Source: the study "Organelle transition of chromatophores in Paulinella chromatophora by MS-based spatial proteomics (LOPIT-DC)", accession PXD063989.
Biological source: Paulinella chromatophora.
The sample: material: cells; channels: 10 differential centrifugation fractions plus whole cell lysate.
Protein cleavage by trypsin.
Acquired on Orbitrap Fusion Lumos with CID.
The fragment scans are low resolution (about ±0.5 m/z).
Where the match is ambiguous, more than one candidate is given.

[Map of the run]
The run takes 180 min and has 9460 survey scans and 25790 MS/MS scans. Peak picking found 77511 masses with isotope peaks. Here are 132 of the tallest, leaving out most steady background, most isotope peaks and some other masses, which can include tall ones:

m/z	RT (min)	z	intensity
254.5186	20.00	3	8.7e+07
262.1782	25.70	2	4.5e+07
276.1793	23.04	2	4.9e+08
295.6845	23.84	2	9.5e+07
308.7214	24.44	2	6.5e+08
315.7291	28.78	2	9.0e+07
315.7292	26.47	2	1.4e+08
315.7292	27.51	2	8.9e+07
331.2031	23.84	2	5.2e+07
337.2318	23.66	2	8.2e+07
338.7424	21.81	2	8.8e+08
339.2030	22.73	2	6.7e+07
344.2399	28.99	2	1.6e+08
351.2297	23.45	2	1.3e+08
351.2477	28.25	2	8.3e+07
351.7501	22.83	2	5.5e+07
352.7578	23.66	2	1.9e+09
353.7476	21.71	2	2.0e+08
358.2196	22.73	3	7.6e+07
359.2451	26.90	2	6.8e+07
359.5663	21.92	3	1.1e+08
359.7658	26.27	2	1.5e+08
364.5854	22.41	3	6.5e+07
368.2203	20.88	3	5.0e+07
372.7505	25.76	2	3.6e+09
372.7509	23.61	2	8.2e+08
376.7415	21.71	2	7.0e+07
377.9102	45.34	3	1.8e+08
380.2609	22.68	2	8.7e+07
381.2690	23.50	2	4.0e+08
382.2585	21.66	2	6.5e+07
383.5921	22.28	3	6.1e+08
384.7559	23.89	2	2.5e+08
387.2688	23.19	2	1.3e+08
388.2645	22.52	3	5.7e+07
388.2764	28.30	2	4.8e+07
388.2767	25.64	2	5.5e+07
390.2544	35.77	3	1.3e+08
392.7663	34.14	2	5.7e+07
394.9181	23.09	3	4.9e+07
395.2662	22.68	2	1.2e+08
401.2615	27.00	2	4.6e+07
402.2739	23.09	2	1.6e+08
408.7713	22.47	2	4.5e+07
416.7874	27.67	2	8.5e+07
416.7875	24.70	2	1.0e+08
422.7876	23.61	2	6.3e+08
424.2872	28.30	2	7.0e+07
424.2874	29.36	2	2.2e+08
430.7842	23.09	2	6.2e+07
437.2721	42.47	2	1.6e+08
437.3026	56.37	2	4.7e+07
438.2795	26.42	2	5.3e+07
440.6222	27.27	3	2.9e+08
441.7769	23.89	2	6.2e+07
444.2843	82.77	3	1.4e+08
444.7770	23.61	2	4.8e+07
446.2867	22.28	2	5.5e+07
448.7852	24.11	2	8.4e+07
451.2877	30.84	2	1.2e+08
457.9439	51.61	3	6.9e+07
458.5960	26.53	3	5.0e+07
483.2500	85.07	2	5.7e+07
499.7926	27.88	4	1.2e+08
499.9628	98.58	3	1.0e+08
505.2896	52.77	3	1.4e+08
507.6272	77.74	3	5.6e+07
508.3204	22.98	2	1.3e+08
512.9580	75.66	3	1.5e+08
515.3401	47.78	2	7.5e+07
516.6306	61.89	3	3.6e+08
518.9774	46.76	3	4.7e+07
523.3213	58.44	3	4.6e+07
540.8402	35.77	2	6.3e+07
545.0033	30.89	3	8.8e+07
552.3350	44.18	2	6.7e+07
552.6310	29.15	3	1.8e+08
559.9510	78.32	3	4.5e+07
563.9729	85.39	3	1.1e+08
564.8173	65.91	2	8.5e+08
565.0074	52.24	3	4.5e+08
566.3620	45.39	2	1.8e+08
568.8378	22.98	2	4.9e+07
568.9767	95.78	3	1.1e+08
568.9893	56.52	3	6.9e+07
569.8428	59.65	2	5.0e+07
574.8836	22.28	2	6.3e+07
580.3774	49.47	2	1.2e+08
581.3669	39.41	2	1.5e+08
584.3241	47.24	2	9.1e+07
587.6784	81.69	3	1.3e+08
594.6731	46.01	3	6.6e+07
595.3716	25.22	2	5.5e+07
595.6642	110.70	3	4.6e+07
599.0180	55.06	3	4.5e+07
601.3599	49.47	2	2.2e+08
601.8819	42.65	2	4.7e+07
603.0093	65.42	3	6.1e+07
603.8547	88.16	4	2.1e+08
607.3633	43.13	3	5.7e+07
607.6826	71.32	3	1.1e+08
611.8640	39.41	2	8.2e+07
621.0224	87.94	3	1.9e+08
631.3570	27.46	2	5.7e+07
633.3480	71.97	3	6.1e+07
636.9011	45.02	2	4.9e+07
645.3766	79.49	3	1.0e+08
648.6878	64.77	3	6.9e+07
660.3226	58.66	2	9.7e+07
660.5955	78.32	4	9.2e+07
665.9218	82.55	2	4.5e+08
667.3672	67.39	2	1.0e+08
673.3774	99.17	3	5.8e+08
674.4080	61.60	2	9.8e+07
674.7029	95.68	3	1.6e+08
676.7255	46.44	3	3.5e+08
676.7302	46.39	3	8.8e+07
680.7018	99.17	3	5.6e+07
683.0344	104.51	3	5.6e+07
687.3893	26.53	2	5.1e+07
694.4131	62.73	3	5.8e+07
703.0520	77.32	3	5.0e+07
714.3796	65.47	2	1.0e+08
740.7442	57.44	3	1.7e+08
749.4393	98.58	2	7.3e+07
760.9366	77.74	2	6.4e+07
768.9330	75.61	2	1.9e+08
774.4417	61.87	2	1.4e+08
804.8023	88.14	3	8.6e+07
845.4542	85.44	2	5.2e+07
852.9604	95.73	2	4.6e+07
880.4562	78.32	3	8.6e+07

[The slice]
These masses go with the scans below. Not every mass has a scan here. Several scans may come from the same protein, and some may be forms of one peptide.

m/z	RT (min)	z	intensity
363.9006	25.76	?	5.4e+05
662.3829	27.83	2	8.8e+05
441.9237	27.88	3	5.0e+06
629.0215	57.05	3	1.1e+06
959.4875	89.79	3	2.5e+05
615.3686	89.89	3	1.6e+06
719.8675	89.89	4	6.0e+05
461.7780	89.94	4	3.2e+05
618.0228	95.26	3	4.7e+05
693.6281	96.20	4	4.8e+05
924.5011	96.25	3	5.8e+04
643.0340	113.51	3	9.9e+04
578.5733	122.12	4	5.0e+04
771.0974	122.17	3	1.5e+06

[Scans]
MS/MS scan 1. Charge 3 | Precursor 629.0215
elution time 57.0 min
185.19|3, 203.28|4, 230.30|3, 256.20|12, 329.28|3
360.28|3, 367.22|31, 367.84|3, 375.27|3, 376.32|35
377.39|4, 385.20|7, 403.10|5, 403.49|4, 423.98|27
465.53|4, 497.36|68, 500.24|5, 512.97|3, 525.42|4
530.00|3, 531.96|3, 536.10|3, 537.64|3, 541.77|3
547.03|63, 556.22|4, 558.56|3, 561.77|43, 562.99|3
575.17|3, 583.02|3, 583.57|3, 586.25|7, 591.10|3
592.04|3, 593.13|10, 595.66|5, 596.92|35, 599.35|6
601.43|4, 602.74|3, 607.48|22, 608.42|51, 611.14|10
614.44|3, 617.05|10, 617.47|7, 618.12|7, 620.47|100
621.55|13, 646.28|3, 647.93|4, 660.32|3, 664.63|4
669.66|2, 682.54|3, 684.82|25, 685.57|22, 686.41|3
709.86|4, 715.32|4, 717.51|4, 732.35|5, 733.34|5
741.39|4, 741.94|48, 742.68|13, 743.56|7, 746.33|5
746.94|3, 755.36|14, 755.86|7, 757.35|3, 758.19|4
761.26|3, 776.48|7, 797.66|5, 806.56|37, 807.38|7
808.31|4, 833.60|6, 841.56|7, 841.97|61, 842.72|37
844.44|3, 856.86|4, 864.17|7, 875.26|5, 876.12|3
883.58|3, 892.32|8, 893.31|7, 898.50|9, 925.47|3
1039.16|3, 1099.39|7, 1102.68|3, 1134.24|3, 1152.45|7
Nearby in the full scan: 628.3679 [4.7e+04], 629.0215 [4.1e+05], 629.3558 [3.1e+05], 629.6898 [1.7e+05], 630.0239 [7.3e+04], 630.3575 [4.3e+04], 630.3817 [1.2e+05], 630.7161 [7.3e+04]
Peptide candidates:
1. TTAENEFVM[+15.9949]LK[+229.1629]K[+229.1629] [0.99]
From: Keratin, type II cytoskeletal 5 (KRT5, P13647, Homo sapiens) (or a close relative), a common contaminant
Assigned peaks: b3-18 256.20, y2^2+ 367.22, y1 376.32, y1 isotope 377.39, b4 403.10, y3^2+ 423.98, y4^2+ 497.36, y5^2+ 547.03, y10^3+ 561.77, y6^2+ 620.47, b6 646.28, y7^2+ 684.82, y8^2+ 741.94, b11^2+ 755.36, y9^2+ 806.56, y10^2+ 841.97, b8 892.32, b10 1152.45

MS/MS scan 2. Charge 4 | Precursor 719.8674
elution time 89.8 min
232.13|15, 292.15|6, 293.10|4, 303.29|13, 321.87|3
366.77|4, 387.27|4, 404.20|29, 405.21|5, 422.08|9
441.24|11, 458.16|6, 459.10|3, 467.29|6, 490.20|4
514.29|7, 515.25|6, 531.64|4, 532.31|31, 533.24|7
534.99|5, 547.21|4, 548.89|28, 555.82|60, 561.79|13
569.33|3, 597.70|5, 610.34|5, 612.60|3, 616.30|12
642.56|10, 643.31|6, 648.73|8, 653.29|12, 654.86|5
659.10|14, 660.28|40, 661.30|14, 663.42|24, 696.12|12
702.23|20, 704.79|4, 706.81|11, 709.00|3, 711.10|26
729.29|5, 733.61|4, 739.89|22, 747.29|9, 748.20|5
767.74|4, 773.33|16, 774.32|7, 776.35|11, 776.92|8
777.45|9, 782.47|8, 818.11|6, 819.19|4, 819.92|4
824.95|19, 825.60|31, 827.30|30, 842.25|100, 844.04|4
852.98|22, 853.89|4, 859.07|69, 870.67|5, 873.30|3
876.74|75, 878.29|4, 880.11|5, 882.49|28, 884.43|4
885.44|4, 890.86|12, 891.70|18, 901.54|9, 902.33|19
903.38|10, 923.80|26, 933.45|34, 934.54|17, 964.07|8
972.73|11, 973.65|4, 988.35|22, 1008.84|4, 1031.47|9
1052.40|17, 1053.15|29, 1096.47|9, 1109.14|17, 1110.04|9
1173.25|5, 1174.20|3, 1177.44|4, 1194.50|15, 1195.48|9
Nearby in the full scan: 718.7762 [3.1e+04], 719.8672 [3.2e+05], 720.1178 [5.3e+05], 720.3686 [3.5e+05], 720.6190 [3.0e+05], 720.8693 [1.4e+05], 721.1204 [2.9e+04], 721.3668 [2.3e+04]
Peptide candidates:
1. [+229.1629]-TEAESWYQTK[+229.1629]YEELQQTAGR [0.99]
From: Keratin, type II cytoskeletal 5 (KRT5, P13647, Homo sapiens) (or a close relative), a common contaminant
Assigned peaks: y2 232.13, y3 or a1 303.29, y4 404.20, y4 isotope 405.21, y5 532.31, y5 isotope 533.24, y10^2+ 597.70, y6 or b4 660.28, b5-18 729.29, b5 747.29, b5 isotope 748.20, y7 773.33, y7 isotope 774.32, y11^2+ 776.35, b10^2+ 842.25, y8-18 884.43, y13^2+ 890.86, y8 902.33, y8 isotope 903.38, b6 933.45, b6 isotope 934.54, y14^2+ 972.73, y9 1031.47, b13^2+ 1052.40, b7 1096.47, y16^2+ or b14^2+ 1109.14, y10 1194.50, y10 isotope 1195.48

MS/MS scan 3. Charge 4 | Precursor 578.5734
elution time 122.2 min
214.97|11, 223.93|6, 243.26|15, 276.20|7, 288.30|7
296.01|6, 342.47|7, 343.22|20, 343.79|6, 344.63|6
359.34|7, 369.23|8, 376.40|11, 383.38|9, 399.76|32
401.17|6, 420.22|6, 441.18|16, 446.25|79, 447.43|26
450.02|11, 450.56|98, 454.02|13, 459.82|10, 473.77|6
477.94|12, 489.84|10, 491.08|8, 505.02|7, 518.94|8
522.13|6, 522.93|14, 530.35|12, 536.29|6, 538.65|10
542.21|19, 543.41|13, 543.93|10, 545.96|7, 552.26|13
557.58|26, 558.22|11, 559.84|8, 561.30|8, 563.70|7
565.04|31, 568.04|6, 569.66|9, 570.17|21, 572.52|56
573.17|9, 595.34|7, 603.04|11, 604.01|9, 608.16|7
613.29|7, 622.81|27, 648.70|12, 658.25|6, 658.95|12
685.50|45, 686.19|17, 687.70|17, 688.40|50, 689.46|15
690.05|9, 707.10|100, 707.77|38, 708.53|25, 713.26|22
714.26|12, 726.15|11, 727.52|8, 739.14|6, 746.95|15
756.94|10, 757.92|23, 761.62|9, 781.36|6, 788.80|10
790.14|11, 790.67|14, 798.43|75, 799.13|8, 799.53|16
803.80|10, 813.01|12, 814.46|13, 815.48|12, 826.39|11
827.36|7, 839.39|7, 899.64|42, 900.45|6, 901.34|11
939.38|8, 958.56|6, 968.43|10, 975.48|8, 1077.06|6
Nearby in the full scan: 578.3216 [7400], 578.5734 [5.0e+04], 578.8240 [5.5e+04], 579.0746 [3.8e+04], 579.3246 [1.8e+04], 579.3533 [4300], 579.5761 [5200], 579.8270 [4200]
Peptide candidates:
1. [+229.1629]-DNLLITPGVDQDILEGITR [0.99]
From: Branched-chain-amino-acid aminotransferase (ilvE, B1X3T0, Paulinella chromatophora)
Assigned peaks: y2 276.20, y5^2+ 288.30, b5^2+ 399.76, y4 446.25, y4 isotope 447.43, b6^2+ 450.56, y9^2+ 522.93, b9-18^2+ 568.04, b3 572.52, b4 685.50, y6 688.40, y6 isotope 689.46, y13^2+ 707.10, b5 798.43, b6 899.64, b6 isotope 900.45

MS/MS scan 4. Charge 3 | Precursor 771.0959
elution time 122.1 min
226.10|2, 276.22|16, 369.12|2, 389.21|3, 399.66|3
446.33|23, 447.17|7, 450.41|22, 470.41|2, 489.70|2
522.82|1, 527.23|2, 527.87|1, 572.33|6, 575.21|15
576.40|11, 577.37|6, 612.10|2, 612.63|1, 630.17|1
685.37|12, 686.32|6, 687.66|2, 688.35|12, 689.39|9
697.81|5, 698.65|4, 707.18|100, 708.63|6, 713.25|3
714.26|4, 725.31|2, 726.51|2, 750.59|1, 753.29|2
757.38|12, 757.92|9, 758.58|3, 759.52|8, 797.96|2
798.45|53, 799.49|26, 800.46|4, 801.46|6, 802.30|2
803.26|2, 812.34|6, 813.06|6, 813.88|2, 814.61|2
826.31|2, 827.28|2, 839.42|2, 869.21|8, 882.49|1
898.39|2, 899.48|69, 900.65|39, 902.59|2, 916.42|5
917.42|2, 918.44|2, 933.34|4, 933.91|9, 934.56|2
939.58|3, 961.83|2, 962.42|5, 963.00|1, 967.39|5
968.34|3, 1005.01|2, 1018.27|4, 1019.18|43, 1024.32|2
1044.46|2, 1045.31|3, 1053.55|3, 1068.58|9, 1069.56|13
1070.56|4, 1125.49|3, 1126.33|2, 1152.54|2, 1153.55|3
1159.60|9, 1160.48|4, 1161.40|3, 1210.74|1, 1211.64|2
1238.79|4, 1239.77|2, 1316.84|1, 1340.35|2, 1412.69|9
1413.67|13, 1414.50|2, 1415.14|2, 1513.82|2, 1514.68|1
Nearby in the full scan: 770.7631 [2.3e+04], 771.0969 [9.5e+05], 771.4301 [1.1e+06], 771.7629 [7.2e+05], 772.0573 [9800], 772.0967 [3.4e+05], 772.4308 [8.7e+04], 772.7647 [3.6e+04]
The same neutral mass as scan 3, in a different charge state and at about the same time. The peaks in common include scan 3's b4, b5, b6, b6^2+, y2, y4, y6 and y13^2+.
Peptide candidates:
1. [+229.1629]-DNLLITPGVDQDILEGITR [0.99]
From: Branched-chain-amino-acid aminotransferase (ilvE, B1X3T0, Paulinella chromatophora)
Assigned peaks: y2 276.22, y3 389.21, y4 446.33, y4 isotope 447.17, b6^2+ 450.41, b3 572.33, y5 575.21, b4 685.37, b4 isotope 686.32, y6 688.35, y13^2+ 707.18, y14^2+ 757.38, b5 798.45, b5 isotope 799.49, y7 801.46, y7 isotope 802.30, b13^2+ 812.34, b14^2+ 869.21, y8-18 898.39, b6 899.48, b6 isotope 900.65, y8 916.42, y8 isotope 917.42, b15^2+ 933.91, b8 1053.55, b18^2+ 1069.56, b9 1152.54, y10 1159.60, y10 isotope 1160.48, y13 1412.69

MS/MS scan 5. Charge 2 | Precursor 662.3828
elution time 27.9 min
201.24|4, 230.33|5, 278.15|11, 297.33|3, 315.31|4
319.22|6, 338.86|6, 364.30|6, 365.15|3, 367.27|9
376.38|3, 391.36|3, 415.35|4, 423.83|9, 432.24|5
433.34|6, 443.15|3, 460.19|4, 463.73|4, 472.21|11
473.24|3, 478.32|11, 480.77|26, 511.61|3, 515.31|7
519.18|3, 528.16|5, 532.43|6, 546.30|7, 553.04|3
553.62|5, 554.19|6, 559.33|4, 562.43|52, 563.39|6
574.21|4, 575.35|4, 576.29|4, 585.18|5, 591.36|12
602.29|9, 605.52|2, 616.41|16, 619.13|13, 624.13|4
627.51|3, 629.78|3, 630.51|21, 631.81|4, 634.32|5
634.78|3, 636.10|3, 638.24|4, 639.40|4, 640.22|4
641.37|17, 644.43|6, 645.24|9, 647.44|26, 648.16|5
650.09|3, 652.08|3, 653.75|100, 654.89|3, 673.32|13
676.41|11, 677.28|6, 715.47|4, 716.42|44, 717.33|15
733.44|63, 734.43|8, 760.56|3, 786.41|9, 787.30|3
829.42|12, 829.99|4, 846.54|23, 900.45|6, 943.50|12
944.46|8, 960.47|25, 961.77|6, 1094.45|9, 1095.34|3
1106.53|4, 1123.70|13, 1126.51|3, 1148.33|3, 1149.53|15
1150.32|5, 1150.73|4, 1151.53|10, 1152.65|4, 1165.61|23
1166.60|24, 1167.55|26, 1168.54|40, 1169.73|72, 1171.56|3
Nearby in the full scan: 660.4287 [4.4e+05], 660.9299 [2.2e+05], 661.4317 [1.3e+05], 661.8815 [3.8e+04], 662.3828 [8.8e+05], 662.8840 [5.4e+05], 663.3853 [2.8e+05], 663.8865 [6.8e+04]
Peptide candidates:
1. SLYNLGGSK[+229.1629]R [0.99]
From: Keratin, type II cytoskeletal 5 (KRT5, P13647, Homo sapiens) (or a close relative), a common contaminant
Assigned peaks: b2 201.24, b3 364.30, y5^2+ 367.27, y6^2+ 423.83, b4-18 460.19, b4 478.32, y7^2+ 480.77, y2-17 515.31, y2 532.43, y8^2+ 562.43, b5-17 574.21, b5 591.36, y3-17 602.29, y9^2+ or y3 619.13, prec-18^2+ 653.75, y4 676.41, y4 isotope 677.28, y5-18 715.47, y5-17 716.42, y5-17 isotope 717.33, y5 733.44, y5 isotope 734.43, y6-17 829.42, y6 846.54, y7-17 943.50, y7-17 isotope 944.46, y7 960.47, y8 1123.70, b9 1149.53

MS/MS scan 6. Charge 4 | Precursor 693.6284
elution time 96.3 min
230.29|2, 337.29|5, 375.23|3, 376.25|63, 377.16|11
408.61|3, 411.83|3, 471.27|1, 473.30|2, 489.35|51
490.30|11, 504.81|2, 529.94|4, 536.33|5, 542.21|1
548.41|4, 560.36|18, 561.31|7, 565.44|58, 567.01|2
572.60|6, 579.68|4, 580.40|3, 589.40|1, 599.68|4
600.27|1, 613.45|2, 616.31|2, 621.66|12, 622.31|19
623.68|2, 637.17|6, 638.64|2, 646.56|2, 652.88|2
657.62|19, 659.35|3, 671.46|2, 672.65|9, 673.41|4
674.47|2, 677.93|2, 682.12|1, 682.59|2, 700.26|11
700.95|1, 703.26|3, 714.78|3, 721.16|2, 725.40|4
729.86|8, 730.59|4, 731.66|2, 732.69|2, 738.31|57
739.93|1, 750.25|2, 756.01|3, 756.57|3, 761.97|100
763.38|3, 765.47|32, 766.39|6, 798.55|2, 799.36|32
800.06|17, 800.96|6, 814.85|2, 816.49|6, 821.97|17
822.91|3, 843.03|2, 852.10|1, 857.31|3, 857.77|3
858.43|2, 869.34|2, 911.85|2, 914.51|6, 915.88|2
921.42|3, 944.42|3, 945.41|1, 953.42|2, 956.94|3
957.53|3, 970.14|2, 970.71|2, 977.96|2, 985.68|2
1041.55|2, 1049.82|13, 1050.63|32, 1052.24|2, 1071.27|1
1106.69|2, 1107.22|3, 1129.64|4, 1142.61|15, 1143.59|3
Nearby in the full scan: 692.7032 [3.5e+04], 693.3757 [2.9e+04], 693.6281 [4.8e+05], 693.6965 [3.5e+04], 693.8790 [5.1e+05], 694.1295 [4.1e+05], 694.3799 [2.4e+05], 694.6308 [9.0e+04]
Peptide candidates:
1. [+229.1629]-QC[+57.0215]ANLQNAIADAEQRGELALK[+229.1629] [0.99]
From: Keratin, type II cytoskeletal 5 (KRT5, P13647, Homo sapiens) (or a close relative), a common contaminant
Assigned peaks: y1 376.25, y1 isotope 377.16, y2 489.35, y3 560.36, b8^2+ 565.44, b10^2+ 657.62, y10^2+ 672.65, b4 703.26, y11^2+ 729.86, y12^2+ 765.47, b5 816.49, y13^2+ 821.97, y15^2+ 914.51, b6 944.42, b6 isotope 945.41, b15^2+ 956.94, b16^2+ 985.68, b17^2+ 1049.82, b18^2+ 1106.69, b8 1129.64

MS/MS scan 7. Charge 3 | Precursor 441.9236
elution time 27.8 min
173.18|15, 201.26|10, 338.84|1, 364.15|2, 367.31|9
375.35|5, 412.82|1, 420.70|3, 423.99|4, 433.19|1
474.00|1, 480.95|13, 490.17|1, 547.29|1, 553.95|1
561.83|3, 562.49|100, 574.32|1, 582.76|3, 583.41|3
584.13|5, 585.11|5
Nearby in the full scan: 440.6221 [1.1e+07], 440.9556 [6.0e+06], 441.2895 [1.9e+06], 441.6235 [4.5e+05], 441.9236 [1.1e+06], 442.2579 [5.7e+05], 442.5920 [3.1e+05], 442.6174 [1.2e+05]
Same neutral mass as scan 5, in a different charge state and at about the same time. Recurring here: that scan's b2, y5^2+, y6^2+, y7^2+ and y8^2+.
Peptide candidates:
1. SLYNLGGSK[+229.1629]R [0.99]
From: Keratin, type II cytoskeletal 5 (KRT5, P13647, Homo sapiens) (or a close relative), a common contaminant
Assigned peaks: a2 173.18, b2 201.26, y5^2+ 367.31, y8^3+ 375.35, y6^2+ 423.99, y7^2+ 480.95, y8^2+ 562.49

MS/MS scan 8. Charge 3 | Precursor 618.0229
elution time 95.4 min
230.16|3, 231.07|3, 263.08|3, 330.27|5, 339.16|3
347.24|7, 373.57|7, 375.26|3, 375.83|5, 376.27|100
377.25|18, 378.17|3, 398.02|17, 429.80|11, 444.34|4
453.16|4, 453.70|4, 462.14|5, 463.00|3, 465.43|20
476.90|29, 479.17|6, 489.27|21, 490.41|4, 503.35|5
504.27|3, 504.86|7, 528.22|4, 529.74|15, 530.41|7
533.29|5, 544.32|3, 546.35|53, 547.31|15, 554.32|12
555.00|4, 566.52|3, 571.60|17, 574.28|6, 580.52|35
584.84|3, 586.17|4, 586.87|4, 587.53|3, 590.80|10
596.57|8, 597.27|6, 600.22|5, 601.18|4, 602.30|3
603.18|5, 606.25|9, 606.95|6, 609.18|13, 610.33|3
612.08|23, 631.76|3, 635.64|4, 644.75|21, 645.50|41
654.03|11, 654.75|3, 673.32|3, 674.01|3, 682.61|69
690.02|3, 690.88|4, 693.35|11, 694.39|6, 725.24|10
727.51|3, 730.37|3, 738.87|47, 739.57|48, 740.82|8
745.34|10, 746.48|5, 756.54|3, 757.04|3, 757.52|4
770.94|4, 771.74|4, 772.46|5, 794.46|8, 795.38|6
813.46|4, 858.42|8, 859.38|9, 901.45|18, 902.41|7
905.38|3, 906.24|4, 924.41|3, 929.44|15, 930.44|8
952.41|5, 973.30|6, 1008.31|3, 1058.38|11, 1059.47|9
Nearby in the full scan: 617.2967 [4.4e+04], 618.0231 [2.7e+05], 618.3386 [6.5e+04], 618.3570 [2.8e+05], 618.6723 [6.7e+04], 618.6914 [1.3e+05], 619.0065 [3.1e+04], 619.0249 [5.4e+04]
Peptide candidates:
1. [+229.1629]-SSVIELAETM[+15.9949]GLK[+229.1629] [0.99]
From: Branched-chain-amino-acid aminotransferase (ilvE, B1X3T0, Paulinella chromatophora)
Assigned peaks: y1 376.27, y1 isotope 377.25, b6^2+ 429.80, b7^2+ 465.43, y2 489.27, y2 isotope 490.41, b8^2+ 529.74, y3 546.35, y3 isotope 547.31, y8^2+ 554.32, b9^2+ 580.52, prec-18^3+ 612.08, b10-18^2+ 644.75, b10^2+ 654.03, b11^2+ 682.61, y4 693.35, y4 isotope 694.39, y11^2+ 725.24, b12^2+ 738.87, b5 745.34, b5 isotope 746.48, y5 794.46, b6 858.42, b7 929.44, b7 isotope 930.44, b8 1058.38, b8 isotope 1059.47

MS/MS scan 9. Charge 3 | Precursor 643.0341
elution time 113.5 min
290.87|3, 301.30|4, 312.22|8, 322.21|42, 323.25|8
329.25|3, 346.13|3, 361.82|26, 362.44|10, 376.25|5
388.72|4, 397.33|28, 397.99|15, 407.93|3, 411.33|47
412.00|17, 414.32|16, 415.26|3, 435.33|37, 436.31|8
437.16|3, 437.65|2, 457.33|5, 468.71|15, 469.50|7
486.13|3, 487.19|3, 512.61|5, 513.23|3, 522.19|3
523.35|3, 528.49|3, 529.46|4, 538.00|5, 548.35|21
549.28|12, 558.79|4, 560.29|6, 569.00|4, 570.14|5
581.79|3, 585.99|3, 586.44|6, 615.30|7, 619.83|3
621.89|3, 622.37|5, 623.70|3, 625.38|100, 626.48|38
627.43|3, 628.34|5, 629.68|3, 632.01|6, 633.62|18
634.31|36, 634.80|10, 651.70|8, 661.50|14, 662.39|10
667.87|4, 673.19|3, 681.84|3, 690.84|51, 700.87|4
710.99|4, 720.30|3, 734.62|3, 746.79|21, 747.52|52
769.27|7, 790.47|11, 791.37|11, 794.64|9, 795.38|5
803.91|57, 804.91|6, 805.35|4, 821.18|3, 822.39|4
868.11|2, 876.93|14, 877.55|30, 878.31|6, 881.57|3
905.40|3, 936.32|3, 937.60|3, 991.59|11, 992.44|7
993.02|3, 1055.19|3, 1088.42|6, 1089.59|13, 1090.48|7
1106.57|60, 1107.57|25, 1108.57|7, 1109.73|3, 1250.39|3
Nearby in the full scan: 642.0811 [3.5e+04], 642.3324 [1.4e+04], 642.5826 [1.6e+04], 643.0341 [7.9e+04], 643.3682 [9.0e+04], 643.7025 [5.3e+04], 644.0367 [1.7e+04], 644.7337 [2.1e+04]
Peptide candidates:
1. [+229.1629]-ALPNPVDSNEILLFR [0.99]
From: Branched-chain-amino-acid aminotransferase (ilvE, B1X3T0, Paulinella chromatophora)
Assigned peaks: b1 301.30, y2 322.21, b5^2+ 361.82, b2-17 397.33, b6^2+ 411.33, b2 414.32, b2 isotope 415.26, y3 435.33, y3 isotope 436.31, b7^2+ 468.71, y4 548.35, b4 625.38, b4 isotope 626.48, b10^2+ 634.31, y11^2+ 651.70, y5 661.50, b11^2+ 690.84, b12^2+ 746.79, y6 790.47, b13-18^2+ 794.64, b13^2+ 803.91, b14^2+ 876.93, y8 991.59, y8 isotope 992.44, y9-17 1089.59, y9-17 isotope 1090.48, y9 1106.57, y9 isotope 1107.57

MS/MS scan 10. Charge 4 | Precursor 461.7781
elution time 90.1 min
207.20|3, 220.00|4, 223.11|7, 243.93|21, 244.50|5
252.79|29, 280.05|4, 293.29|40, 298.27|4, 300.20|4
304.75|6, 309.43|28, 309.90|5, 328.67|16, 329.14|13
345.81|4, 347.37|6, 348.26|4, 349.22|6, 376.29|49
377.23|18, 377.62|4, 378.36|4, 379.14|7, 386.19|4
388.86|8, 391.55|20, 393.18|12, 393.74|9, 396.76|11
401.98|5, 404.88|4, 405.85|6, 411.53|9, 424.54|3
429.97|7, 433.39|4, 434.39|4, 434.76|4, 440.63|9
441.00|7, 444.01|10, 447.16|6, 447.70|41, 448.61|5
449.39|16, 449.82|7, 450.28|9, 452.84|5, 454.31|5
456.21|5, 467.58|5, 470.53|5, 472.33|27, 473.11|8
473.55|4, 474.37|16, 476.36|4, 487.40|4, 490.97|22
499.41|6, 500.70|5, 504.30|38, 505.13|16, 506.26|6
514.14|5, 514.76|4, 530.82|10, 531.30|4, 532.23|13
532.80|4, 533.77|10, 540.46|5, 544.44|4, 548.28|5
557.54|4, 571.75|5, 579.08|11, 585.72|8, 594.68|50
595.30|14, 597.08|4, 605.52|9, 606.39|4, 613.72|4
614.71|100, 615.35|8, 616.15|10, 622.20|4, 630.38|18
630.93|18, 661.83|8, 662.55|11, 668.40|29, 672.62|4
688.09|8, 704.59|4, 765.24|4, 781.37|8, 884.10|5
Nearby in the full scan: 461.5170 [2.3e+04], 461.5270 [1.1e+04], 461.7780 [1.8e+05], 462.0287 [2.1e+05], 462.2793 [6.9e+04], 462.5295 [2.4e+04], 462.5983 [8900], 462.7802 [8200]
Peptide candidates:
1. NK[+229.1629]LAELEEALQK[+229.1629] [0.99]
From: Keratin, type II cytoskeletal 5 (KRT5, P13647, Homo sapiens) (or a close relative), a common contaminant
Assigned peaks: y2^2+ 252.79, b3^2+ 293.29, y3^2+ 309.43, b4^2+ 328.67, y1 376.29, b5^2+ 393.18, b2 472.33, y2 504.30, y2 isotope 505.13, b8^2+ 579.08, y8^2+ 594.68, b9-18^2+ 605.52, b9^2+ 614.71, y9^2+ 630.38

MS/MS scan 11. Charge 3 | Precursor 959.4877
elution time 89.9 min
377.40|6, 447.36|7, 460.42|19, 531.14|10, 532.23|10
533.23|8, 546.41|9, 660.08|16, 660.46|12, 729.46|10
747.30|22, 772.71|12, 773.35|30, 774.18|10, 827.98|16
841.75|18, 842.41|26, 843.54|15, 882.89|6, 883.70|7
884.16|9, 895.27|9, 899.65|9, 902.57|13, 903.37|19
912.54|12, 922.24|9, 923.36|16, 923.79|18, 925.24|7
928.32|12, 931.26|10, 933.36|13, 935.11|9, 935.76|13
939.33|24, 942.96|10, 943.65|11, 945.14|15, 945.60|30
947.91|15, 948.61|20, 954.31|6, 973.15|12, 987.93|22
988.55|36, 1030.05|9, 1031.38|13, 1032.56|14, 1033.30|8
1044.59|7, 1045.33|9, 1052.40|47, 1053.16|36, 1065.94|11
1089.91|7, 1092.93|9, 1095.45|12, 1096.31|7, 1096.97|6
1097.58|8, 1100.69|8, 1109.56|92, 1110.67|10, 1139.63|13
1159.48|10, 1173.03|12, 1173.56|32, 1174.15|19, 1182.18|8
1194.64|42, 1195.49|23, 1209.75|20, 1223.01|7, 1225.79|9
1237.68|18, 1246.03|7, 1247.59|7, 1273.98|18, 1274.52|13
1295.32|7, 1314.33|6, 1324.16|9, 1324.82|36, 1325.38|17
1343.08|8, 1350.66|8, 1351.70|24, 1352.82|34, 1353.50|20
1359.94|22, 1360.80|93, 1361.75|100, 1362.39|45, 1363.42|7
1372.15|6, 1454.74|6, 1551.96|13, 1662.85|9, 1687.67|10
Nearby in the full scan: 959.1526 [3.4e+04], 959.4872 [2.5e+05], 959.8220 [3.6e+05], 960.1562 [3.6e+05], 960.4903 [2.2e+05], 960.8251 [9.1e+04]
Same neutral mass as scan 2, in a different charge state and at about the same time. Shared peaks include scan 2's b5, b6, b10^2+, b13^2+, y7, y8, y9 and y10.
Peptide candidates:
1. [+229.1629]-TEAESWYQTK[+229.1629]YEELQQTAGR [0.99]
From: Keratin, type II cytoskeletal 5 (KRT5, P13647, Homo sapiens) (or a close relative), a common contaminant
Assigned peaks: b2 460.42, b3 531.14, y6 or b4 660.46, b5 747.30, y7 773.35, y7 isotope 774.18, b10^2+ 842.41, y8 902.57, b11^2+ 923.79, b6 933.36, b12^2+ 987.93, y9 1031.38, b13^2+ 1052.40, y15^2+ 1065.94, b15^2+ 1173.03, y10 1194.64, y10 isotope 1195.49, y19^2+ 1273.98, b18-18^2+ 1314.33, b19^2+ 1351.70, y11 1551.96

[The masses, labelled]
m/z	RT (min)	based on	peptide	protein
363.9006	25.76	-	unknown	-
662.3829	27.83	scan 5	SLYNLGGSK[+229.1629]R	KRT5 of Homo sapiens (or a close relative), a contaminant
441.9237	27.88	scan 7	SLYNLGGSK[+229.1629]R	KRT5 of Homo sapiens (or a close relative), a contaminant
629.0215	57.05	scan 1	TTAENEFVM[+15.9949]LK[+229.1629]K[+229.1629]	KRT5 of Homo sapiens (or a close relative), a contaminant
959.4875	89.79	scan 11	[+229.1629]-TEAESWYQTK[+229.1629]YEELQQTAGR	KRT5 of Homo sapiens (or a close relative), a contaminant
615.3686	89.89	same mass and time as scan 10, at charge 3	NK[+229.1629]LAELEEALQK[+229.1629]	KRT5 of Homo sapiens (or a close relative), a contaminant
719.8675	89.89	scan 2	[+229.1629]-TEAESWYQTK[+229.1629]YEELQQTAGR	KRT5 of Homo sapiens (or a close relative), a contaminant
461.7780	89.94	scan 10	NK[+229.1629]LAELEEALQK[+229.1629]	KRT5 of Homo sapiens (or a close relative), a contaminant
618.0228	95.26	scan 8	[+229.1629]-SSVIELAETM[+15.9949]GLK[+229.1629]	ilvE
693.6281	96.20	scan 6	[+229.1629]-QC[+57.0215]ANLQNAIADAEQRGELALK[+229.1629]	KRT5 of Homo sapiens (or a close relative), a contaminant
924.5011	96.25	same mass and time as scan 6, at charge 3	[+229.1629]-QC[+57.0215]ANLQNAIADAEQRGELALK[+229.1629]	KRT5 of Homo sapiens (or a close relative), a contaminant
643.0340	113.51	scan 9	[+229.1629]-ALPNPVDSNEILLFR	ilvE
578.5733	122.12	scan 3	[+229.1629]-DNLLITPGVDQDILEGITR	ilvE
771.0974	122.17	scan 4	[+229.1629]-DNLLITPGVDQDILEGITR	ilvE

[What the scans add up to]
- Scans 1, 2, 5, 6, 7, 10 and 11: 5 peptides of Keratin, type II cytoskeletal 5 (KRT5, P13647, Homo sapiens), a common contaminant. These scans cover residues 64-73, 266-277, 355-374, 406-426 and 430-441 of its 590 residues.
- Scans 3, 4, 8 and 9: 3 peptides of Branched-chain-amino-acid aminotransferase (ilvE, B1X3T0, Paulinella chromatophora). These scans cover residues 41-55 and 201-232 of its 304 residues.